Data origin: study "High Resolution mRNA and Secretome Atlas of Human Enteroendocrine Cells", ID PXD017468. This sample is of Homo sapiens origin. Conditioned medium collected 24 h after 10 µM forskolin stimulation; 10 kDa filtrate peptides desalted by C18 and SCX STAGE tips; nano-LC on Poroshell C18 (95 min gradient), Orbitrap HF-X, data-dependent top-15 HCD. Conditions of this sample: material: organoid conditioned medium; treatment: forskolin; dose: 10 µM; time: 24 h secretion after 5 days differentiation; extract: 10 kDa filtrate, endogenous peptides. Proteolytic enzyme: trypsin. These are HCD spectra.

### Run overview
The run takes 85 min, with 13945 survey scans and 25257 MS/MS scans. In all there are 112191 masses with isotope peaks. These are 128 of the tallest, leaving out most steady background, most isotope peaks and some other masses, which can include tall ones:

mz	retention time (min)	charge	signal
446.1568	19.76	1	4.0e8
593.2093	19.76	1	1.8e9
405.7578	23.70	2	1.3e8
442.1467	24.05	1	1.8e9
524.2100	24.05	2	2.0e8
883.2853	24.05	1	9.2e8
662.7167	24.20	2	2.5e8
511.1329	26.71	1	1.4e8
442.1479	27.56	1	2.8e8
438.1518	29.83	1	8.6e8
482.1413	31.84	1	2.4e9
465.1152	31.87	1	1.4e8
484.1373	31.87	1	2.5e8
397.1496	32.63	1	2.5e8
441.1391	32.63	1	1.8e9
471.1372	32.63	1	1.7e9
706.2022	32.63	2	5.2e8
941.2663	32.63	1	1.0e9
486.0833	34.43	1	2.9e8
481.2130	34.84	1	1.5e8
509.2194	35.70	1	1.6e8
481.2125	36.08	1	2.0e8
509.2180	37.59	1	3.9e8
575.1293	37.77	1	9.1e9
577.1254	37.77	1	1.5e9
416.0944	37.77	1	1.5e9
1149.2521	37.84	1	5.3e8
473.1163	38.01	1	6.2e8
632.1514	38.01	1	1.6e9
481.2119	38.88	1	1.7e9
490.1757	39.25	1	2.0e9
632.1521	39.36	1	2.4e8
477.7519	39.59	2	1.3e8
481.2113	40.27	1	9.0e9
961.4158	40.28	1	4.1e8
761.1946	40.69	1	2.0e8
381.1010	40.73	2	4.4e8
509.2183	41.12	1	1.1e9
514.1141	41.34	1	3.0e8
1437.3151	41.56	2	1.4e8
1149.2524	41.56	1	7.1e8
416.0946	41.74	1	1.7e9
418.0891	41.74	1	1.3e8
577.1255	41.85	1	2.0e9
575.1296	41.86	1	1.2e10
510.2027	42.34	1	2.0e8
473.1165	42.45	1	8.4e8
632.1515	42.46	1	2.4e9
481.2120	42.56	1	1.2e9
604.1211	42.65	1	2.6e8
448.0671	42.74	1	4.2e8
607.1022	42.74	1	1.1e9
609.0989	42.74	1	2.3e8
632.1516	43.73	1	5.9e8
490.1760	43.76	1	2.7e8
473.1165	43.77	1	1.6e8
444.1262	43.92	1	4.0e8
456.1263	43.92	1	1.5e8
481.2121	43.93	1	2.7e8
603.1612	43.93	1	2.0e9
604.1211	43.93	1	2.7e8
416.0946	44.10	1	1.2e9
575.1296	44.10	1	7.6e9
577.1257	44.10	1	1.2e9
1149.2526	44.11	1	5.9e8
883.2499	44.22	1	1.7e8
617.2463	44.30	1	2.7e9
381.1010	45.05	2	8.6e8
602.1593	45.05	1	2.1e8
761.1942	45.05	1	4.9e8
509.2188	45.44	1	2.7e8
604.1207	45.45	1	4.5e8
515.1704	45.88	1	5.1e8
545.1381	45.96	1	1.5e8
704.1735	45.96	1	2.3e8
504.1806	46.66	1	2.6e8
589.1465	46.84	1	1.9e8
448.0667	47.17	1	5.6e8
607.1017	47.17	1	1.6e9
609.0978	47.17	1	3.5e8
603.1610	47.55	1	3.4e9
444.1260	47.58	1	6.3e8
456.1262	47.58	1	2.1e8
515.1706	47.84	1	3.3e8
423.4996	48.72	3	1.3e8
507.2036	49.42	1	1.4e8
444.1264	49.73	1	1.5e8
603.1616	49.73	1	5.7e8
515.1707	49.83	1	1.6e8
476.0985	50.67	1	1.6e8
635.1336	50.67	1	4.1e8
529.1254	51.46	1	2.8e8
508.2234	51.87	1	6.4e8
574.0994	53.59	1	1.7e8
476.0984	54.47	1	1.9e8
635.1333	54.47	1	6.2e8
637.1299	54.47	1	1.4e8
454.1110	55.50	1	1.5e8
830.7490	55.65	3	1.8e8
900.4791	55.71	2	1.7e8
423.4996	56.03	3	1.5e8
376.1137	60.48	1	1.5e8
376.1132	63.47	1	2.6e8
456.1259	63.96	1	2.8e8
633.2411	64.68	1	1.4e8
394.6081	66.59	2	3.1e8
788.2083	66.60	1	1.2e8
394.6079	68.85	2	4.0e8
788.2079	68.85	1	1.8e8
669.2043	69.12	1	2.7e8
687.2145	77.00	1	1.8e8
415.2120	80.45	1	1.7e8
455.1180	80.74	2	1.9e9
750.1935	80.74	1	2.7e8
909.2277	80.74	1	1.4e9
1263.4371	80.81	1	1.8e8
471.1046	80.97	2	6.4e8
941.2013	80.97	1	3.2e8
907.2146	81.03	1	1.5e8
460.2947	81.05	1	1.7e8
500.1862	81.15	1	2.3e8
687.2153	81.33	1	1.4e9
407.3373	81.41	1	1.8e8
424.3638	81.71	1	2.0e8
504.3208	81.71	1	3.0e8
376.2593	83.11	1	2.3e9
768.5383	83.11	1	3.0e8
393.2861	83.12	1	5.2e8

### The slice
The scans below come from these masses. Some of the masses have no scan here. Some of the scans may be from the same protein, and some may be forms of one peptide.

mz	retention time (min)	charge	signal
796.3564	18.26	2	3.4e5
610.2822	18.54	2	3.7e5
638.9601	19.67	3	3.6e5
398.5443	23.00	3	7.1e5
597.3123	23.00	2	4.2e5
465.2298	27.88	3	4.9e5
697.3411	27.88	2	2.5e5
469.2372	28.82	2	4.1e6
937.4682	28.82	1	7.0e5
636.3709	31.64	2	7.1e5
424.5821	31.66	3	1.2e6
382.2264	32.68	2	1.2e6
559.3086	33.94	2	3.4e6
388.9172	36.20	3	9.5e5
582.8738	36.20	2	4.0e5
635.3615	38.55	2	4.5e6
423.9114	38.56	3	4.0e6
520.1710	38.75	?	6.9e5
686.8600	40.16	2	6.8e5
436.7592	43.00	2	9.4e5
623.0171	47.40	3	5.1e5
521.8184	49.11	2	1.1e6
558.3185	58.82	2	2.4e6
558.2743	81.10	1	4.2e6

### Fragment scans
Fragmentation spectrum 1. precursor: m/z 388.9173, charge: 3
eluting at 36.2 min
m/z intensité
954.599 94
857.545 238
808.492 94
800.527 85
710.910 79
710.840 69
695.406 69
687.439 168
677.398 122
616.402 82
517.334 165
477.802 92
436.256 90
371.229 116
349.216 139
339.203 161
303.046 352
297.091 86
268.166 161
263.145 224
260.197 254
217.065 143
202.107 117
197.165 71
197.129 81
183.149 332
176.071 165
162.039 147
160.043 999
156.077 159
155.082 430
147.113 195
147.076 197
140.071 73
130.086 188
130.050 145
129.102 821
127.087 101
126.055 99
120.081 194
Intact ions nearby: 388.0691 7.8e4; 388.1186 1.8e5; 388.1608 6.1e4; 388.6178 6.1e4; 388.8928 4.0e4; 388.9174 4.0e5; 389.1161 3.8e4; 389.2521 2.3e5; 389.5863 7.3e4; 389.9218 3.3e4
What each peak is:
129.102 → y1-H2O+
130.086 → y1-NH3+
147.113 → y1+
183.149 → a2+
260.197 → y2+
268.166 → PGL internal
339.203 → PGLA internal
371.229 → y3-H2O+
436.256 → PPGLA internal
477.802 → y9++
517.334 → y4+
616.402 → y5+
687.439 → y6+
800.527 → y7+
857.545 → y8+
954.599 → y9+
Assignment: LPPGLAVKELK
Reliability: 0.99
Runners-up: -
Source protein: Large ribosomal subunit protein eL38 (RPL38, P63173)

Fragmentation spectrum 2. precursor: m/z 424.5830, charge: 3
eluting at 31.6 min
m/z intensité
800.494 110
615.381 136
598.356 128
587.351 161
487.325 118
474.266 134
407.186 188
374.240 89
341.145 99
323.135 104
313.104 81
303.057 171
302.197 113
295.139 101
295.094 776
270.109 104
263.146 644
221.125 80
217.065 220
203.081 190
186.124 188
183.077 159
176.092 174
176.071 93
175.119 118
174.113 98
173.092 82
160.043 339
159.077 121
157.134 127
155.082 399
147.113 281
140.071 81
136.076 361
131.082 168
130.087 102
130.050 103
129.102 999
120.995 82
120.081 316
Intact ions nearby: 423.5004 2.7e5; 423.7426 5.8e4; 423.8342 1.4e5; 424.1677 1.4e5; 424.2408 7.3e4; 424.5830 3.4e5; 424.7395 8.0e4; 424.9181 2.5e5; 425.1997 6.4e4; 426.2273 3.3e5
What each peak is:
129.102 → y1-H2O+
130.087 → y1-NH3+
147.113 → y1+
173.092 → a2+
183.077 → b2-H2O+
270.109 → b3-H2O+
341.145 → b4-H2O+
374.240 → y3+
487.325 → y4+
598.356 → y5-NH3+
615.381 → y5+
800.494 → y7+
Assignment: EASALGKQLNLK
Reliability: 0.90
Runners-up: -
Source protein: Apolipoprotein A-I (APOA1, P15497, Bos taurus), a common contaminant

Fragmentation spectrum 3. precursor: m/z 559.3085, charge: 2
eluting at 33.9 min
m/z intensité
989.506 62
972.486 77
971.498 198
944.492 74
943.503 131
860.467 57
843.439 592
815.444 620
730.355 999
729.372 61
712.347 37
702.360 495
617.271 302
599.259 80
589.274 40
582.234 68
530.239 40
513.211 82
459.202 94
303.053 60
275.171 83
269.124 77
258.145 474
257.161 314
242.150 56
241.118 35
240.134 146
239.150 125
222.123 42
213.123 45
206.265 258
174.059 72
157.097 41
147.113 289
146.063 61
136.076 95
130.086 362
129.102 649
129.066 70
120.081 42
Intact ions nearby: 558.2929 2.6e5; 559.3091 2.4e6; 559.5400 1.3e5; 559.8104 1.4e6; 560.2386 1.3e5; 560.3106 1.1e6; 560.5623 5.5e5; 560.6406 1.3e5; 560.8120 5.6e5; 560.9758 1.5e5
What each peak is:
129.102 → y1-H2O+
130.086 → y1-NH3+
146.063 → a1+
147.113 → y1+
174.059 → b1+
242.150 → IQ internal
257.161 → y2-H2O+
258.145 → y2-NH3+
275.171 → y2+
459.202 → b3+
513.211 → b4-NH3+
530.239 → b4+
589.274 → a5+
599.259 → b5-H2O+
617.271 → b5+
702.360 → a6+
712.347 → b6-H2O+
730.355 → b6+
815.444 → a7+
843.439 → b7+
943.503 → a8+
971.498 → b8+
Assignment: [+42.0106]-MERASLIQK
Reliability: 0.99
Runners-up: -
Source protein: 14-3-3 protein sigma (SFN, P31947)

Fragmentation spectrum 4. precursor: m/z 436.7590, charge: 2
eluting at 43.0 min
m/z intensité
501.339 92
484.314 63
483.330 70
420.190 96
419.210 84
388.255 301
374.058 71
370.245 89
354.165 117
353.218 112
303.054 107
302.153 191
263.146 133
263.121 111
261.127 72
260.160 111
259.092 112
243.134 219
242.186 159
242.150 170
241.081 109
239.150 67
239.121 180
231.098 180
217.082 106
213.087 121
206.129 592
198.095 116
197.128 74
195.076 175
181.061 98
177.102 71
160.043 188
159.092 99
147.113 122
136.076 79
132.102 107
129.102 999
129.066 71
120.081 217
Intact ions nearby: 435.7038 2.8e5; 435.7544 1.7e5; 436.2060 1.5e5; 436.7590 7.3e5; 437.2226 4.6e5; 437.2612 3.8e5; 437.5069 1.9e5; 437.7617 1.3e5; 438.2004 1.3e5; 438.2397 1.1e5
What each peak is:
132.102 → y1+
231.098 → a2+
241.081 → b2-H2O+
242.150 → y2-H2O+
243.134 → y2-NH3+
259.092 → b2+
260.160 → y2+
354.165 → b3-H2O+
370.245 → y3-H2O+
388.255 → y3+
483.330 → y4-H2O+
484.314 → y4-NH3+
501.339 → y4+
Assignment: EELLKQL
Reliability: 0.99
Runners-up: -
Source protein: Large ribosomal subunit protein uL29 (RPL35, P42766) (or a close relative)

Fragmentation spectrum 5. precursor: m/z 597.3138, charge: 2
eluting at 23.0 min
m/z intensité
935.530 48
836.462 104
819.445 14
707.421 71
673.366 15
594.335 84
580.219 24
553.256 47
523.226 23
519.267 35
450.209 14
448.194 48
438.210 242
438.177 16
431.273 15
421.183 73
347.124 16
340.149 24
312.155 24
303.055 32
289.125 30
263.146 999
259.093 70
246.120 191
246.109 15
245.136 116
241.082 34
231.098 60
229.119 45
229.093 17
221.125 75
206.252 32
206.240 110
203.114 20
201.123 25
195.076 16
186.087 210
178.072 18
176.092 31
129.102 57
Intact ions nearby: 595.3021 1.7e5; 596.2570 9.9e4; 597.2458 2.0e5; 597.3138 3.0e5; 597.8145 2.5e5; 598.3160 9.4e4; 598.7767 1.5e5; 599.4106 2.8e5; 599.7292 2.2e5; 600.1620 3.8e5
What each peak is:
129.102 → y1-H2O+
231.098 → a2+
241.082 → b2-H2O+
259.093 → b2+
340.149 → b3-H2O+
431.273 → y3+
594.335 → y4+
707.421 → y5+
836.462 → y6+
935.530 → y7+
Assignment: EEVEIYRQK
Reliability: 0.99
Runners-up: -
Source protein: Apolipoprotein A-I (APOA1, P15497, Bos taurus), a common contaminant

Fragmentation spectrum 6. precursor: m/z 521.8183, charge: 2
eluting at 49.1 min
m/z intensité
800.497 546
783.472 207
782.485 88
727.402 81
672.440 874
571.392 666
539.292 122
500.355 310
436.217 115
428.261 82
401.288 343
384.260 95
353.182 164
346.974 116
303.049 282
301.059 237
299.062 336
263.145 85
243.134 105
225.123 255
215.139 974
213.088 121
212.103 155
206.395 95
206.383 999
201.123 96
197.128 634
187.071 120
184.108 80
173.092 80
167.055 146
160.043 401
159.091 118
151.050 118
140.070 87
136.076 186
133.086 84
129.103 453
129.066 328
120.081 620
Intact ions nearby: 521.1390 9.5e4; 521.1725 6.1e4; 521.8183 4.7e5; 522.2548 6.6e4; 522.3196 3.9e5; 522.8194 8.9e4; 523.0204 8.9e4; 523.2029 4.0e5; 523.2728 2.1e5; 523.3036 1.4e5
What each peak is:
173.092 → TA internal
215.139 → a2+
225.123 → b2-H2O+
243.134 → b2+
353.182 → b3-H2O+
384.260 → y3-NH3+
401.288 → y3+
428.261 → TAVR internal
500.355 → y4+
571.392 → y5+
672.440 → y6+
782.485 → y7-H2O+
783.472 → y7-NH3+
800.497 → y7+
Assignment: EIQTAVRLL
Reliability: 0.99
Runners-up: -
Source protein: Histone H2B type 1-H (H2BC9, Q93079) (or a close relative)

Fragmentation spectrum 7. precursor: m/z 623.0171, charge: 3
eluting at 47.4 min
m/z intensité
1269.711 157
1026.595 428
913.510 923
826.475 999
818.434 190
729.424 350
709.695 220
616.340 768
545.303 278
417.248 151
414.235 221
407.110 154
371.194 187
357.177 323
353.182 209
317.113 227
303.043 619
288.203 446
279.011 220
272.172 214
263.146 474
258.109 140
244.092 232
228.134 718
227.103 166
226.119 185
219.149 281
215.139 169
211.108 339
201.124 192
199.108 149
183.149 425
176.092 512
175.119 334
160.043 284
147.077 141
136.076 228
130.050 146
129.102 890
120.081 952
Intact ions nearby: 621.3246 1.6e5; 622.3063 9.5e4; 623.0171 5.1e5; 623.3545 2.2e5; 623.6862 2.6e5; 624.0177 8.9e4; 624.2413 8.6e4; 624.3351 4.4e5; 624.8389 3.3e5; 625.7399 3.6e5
What each peak is:
175.119 → y1+
201.124 → LS internal
211.108 → b2-NH3+
228.134 → b2+
244.092 → QD internal
258.109 → QE internal
288.203 → y2+
353.182 → QEL-H2O internal
357.177 → b3+
371.194 → QEL internal
417.248 → y3+
545.303 → y4+
616.340 → y5+
729.424 → y6+
826.475 → y7+
913.510 → y8+
1026.595 → y9+
1269.711 → y11+
Assignment: VQELQDKLSPLAQELR
Reliability: 0.99
Runners-up: -
Source protein: Apolipoprotein A-I (APOA1, P15497, Bos taurus), a common contaminant

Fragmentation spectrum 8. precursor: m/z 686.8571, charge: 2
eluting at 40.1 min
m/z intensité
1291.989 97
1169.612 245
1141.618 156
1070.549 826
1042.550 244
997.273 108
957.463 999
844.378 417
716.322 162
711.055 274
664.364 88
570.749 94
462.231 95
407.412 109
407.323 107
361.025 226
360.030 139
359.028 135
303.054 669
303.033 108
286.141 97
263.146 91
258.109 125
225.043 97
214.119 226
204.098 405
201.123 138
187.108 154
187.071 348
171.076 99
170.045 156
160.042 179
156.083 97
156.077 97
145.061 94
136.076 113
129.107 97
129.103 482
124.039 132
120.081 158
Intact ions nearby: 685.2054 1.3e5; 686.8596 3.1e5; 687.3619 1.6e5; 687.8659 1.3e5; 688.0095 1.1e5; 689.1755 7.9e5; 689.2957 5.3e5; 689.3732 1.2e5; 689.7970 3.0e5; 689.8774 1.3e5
What each peak is:
187.071 → y2-NH3+
187.108 → a2+
204.098 → y2+
214.119 → VN internal
286.141 → y3-NH3+
716.322 → b6+
844.378 → b8+
957.463 → b9+
1042.550 → a10+
1070.549 → b10+
1141.618 → a11+
1169.612 → b11+
Assignment: DVERTDGALLVNA
Reliability: 0.90
Runners-up: -
Source protein: Serpin H1 (SERPINH1, P50454)

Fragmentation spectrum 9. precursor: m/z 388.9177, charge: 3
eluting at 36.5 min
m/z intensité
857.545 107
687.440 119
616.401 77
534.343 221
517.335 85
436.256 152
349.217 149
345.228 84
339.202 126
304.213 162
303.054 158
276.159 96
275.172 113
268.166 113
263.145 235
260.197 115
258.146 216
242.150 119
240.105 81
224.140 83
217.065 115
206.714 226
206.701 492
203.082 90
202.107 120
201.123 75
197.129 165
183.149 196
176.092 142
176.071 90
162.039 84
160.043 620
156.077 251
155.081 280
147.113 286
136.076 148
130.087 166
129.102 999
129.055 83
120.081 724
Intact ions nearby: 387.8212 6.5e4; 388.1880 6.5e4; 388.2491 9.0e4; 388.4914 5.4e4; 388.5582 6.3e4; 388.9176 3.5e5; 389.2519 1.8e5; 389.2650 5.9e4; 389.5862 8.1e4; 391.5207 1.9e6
Same precursor as scan 1 and at about the same time. Recurring here: scan 1's y1+, y2+, y4+, y5+, y6+ and y8+.
What each peak is:
129.102 → y1-H2O+
130.087 → y1-NH3+
147.113 → y1+
183.149 → a2+
260.197 → y2+
517.335 → y4+
616.401 → y5+
687.440 → y6+
857.545 → y8+
Assignment: LPPGLAVKELK
Reliability: 0.90
Runners-up: -
Source protein: Large ribosomal subunit protein eL38 (RPL38, P63173)

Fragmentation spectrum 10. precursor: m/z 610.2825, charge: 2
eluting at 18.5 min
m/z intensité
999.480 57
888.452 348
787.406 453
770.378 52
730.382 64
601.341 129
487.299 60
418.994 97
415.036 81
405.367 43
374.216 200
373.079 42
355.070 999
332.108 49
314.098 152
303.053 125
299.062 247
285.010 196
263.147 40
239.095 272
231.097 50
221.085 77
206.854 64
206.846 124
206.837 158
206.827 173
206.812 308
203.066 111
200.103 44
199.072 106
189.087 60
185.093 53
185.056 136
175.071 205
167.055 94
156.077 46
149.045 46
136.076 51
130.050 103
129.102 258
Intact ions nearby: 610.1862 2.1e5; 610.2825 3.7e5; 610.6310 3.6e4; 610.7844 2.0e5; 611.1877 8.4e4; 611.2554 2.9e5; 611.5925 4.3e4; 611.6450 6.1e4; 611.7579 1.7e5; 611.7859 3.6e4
What each peak is:
175.071 → a2+
185.056 → b2-H2O+
200.103 → y2-H2O+
203.066 → b2+
314.098 → b3-H2O+
332.108 → b3+
374.216 → y3+
487.299 → y4+
601.341 → y5+
730.382 → y6+
770.378 → y7-NH3+
787.406 → y7+
888.452 → y8+
999.480 → y9-H2O+
Assignment: DSETGENIRQA
Reliability: 0.99
Runners-up: -
Source protein: Stress-70 protein, mitochondrial (HSPA9, P38646)

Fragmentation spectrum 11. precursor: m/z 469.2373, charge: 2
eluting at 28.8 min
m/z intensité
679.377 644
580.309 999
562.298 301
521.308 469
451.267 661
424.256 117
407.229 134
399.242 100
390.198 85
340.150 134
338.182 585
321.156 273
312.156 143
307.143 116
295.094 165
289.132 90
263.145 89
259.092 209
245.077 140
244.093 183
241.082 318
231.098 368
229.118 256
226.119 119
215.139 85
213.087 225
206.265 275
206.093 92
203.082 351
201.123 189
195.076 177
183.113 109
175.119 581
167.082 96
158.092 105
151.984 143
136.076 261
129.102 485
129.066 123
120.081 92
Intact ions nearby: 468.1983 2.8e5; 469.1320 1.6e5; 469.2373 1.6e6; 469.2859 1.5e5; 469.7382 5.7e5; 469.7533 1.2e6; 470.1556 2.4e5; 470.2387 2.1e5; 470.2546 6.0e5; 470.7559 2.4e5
Against scan 5, the neutral mass is about 256.15 Da lighter. Shared peaks include that scan's b2+. Shifted by that mass: scan 5's y3+ to 175.119 (y1+ here), y4+ to 338.182 (y2+ here), y5+ to 451.267 (y3+ here), y6+ to 580.309 (y4+ here), y7+ to 679.377 (y5+ here).
What each peak is:
136.076 → immonium Y
158.092 → y1-NH3+
175.119 → y1+
201.123 → EV-CO internal
229.118 → EV internal
231.098 → a2+
241.082 → b2-H2O+
259.092 → b2+
321.156 → y2-NH3+
338.182 → y2+
340.150 → b3-H2O+
451.267 → y3+
562.298 → y4-H2O+
580.309 → y4+
679.377 → y5+
Assignment: EEVEIYR
Reliability: 0.99
Runners-up: -
Source protein: Apolipoprotein A-I (APOA1, P15497, Bos taurus), a common contaminant

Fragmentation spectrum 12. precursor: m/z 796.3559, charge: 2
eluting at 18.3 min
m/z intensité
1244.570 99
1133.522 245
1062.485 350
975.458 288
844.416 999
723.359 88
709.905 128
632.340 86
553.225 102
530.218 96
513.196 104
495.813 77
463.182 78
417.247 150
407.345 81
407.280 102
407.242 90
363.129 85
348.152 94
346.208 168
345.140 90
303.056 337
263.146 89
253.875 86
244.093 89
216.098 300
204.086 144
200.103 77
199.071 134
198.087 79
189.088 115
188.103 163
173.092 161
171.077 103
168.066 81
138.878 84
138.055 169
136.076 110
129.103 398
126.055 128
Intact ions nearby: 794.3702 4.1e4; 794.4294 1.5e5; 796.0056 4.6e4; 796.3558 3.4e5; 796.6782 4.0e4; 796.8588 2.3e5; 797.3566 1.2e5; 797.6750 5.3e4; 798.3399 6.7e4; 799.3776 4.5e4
What each peak is:
129.103 → y1-H2O+
173.092 → TA internal
188.103 → a2+
198.087 → b2-H2O+
199.071 → b2-NH3+
200.103 → QA internal
216.098 → b2+
244.093 → DQ internal
345.140 → TDQ internal
346.208 → y3+
417.247 → y4+
513.196 → b5-NH3+
530.218 → b5+
632.340 → y6+
844.416 → y8+
975.458 → y9+
1062.485 → y10+
1133.522 → y11+
1244.570 → y12-NH3+
Assignment: NTDQASMPDNTAAQK
Reliability: 0.99
Runners-up: -
Source protein: Myosin-9 (MYH9, P35579) (or a close relative)

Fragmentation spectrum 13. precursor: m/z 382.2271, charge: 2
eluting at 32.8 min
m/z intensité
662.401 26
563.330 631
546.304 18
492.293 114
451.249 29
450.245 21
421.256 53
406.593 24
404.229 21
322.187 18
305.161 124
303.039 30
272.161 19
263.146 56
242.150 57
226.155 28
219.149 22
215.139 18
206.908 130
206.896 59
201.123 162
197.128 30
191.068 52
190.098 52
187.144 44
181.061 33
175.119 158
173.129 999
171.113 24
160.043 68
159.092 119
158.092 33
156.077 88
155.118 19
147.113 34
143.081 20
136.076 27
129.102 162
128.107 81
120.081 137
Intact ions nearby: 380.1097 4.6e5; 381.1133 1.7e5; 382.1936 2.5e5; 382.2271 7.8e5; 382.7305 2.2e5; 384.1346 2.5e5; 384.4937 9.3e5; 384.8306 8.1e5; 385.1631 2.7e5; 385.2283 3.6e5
What each peak is:
120.081 → immonium F
143.081 → AA internal
158.092 → y1-NH3+
171.113 → VA internal
173.129 → a2+
175.119 → y1+
201.123 → b2+
242.150 → VAA internal
272.161 → b3+
305.161 → y2-NH3+
322.187 → y2+
404.229 → y3-NH3+
421.256 → y3+
492.293 → y4+
546.304 → y5-NH3+
563.330 → y5+
662.401 → y6+
Assignment: TVAAVFR
Reliability: 0.99
Runners-up: -
Source protein: Tubulin beta-4B chain (TUBB4B, P68371) (or a close relative)

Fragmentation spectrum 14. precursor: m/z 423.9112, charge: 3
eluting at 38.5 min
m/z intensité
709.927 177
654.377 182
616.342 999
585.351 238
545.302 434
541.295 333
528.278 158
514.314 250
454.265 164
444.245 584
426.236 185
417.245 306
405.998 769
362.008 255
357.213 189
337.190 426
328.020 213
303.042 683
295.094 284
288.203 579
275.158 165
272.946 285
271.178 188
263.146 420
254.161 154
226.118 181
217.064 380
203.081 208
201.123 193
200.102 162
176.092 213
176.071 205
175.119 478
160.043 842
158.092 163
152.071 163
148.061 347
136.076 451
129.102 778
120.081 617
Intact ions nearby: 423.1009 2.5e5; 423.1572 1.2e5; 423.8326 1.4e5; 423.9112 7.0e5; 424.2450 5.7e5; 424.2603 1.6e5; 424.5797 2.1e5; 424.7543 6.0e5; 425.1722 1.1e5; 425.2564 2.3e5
Relative to scan 7, the neutral mass is about 597.32 Da lighter. Shared peaks include scan 7's y1+, y2+, y3+, y4+ and y5+.
What each peak is:
158.092 → y1-NH3+
175.119 → y1+
226.118 → b2-H2O+
271.178 → y2-NH3+
288.203 → y2+
357.213 → b3+
417.245 → y3+
426.236 → b4-H2O+
444.245 → b4+
528.278 → y4-NH3+
541.295 → b5+
545.302 → y4+
616.342 → y5+
654.377 → b6+
Assignment: DKLSPLAQELR
Reliability: 0.99
Runners-up: -
Source protein: Apolipoprotein A-I (APOA1, P15497, Bos taurus), a common contaminant

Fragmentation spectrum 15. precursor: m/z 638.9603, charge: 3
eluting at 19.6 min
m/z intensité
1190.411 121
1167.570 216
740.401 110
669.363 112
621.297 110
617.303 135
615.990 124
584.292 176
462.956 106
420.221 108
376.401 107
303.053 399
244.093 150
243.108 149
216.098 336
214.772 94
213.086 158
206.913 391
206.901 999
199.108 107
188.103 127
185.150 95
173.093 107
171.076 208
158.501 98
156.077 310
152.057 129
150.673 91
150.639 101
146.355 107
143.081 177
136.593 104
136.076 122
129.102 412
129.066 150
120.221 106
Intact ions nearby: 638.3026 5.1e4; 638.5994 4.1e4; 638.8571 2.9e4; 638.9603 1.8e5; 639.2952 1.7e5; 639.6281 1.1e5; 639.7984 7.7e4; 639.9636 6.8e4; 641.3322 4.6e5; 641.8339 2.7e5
Against scan 12, the neutral mass is about 323.16 Da heavier. Recurring here: scan 12's b2+. Shifted by that mass: that scan's y3+ to 669.363 (y6+ here), y4+ to 740.401 (y7+ here), y8+ to 1167.570 (y11+ here).
What each peak is:
156.077 → y1+
188.103 → a2+
216.098 → b2+
243.108 → y2+
584.292 → y11++
669.363 → y6+
740.401 → y7+
1167.570 → y11+
Assignment: NTDQASMPDNTAAQKVSH
Reliability: 0.90
Runners-up: -
Source protein: Myosin-9 (MYH9, P35579)

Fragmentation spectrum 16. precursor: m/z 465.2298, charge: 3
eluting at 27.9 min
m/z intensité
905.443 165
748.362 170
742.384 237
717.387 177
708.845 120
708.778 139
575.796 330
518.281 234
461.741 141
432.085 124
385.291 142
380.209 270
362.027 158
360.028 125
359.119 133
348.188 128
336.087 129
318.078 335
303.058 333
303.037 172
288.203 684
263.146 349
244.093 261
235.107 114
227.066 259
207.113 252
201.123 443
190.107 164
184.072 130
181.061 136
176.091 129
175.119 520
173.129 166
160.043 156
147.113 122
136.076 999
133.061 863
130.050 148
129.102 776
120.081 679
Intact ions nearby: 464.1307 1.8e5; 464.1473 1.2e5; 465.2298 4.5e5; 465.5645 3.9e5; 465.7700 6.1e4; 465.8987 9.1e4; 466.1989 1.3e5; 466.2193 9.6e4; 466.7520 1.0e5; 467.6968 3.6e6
What each peak is:
136.076 → immonium Y
175.119 → y1+
227.066 → b2-NH3+
244.093 → b2+
288.203 → y2+
359.119 → b3+
380.209 → y6++
461.741 → y7++
518.281 → y8++
575.796 → y9++
742.384 → y6-NH3+
905.443 → y7-NH3+
Assignment: DQDIYGREELR
Reliability: 0.99
Runners-up: -
Source protein: Serpin H1 (SERPINH1, P50454)

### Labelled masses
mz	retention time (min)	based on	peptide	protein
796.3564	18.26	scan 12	NTDQASMPDNTAAQK	MYH9 (or a close relative)
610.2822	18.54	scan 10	DSETGENIRQA	HSPA9
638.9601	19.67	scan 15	NTDQASMPDNTAAQKVSH	MYH9
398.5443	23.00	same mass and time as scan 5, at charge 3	EEVEIYRQK	APOA1 of Bos taurus, a contaminant
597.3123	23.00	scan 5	EEVEIYRQK	APOA1 of Bos taurus, a contaminant
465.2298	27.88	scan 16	DQDIYGREELR	SERPINH1
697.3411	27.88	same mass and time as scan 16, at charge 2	DQDIYGREELR	SERPINH1
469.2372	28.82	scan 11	EEVEIYR	APOA1 of Bos taurus, a contaminant
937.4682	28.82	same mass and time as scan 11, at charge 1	EEVEIYR	APOA1 of Bos taurus, a contaminant
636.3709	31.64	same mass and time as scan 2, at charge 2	EASALGKQLNLK	APOA1 of Bos taurus, a contaminant
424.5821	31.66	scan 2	EASALGKQLNLK	APOA1 of Bos taurus, a contaminant
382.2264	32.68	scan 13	TVAAVFR	TUBB4B (or a close relative)
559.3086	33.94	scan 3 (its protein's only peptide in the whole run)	[+42.0106]-MERASLIQK	SFN (rests on one peptide)
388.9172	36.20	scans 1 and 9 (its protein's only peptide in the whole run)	LPPGLAVKELK	RPL38 (rests on one peptide)
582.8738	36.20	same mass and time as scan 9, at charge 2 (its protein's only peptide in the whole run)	LPPGLAVKELK	RPL38 (rests on one peptide)
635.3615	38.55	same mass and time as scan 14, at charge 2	DKLSPLAQELR	APOA1 of Bos taurus, a contaminant
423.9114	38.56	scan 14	DKLSPLAQELR	APOA1 of Bos taurus, a contaminant
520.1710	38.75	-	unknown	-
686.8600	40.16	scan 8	DVERTDGALLVNA	SERPINH1
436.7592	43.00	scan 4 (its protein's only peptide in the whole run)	EELLKQL	RPL35 (or a close relative) (rests on one peptide)
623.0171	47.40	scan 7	VQELQDKLSPLAQELR	APOA1 of Bos taurus, a contaminant
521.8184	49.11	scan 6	EIQTAVRLL	H2BC9 (or a close relative)
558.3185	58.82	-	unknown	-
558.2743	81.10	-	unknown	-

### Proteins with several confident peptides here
- Scans 2, 5, 7, 11 and 14: 5 peptides of Apolipoprotein A-I (APOA1, P15497, Bos taurus), a common contaminant. These scans cover residues 57-68, 133-141 and 157-172 of its 265 residues.
- Scans 8 and 16: 2 peptides of Serpin H1 (SERPINH1, P50454). These scans cover residues 191-203 and 367-377 of its 418 residues.
- Scans 12 and 15: 2 peptides of Myosin-9 (MYH9, P35579). These scans cover residues 359-376 of its 1960 residues. 1 of the peptides could also come from a close relative.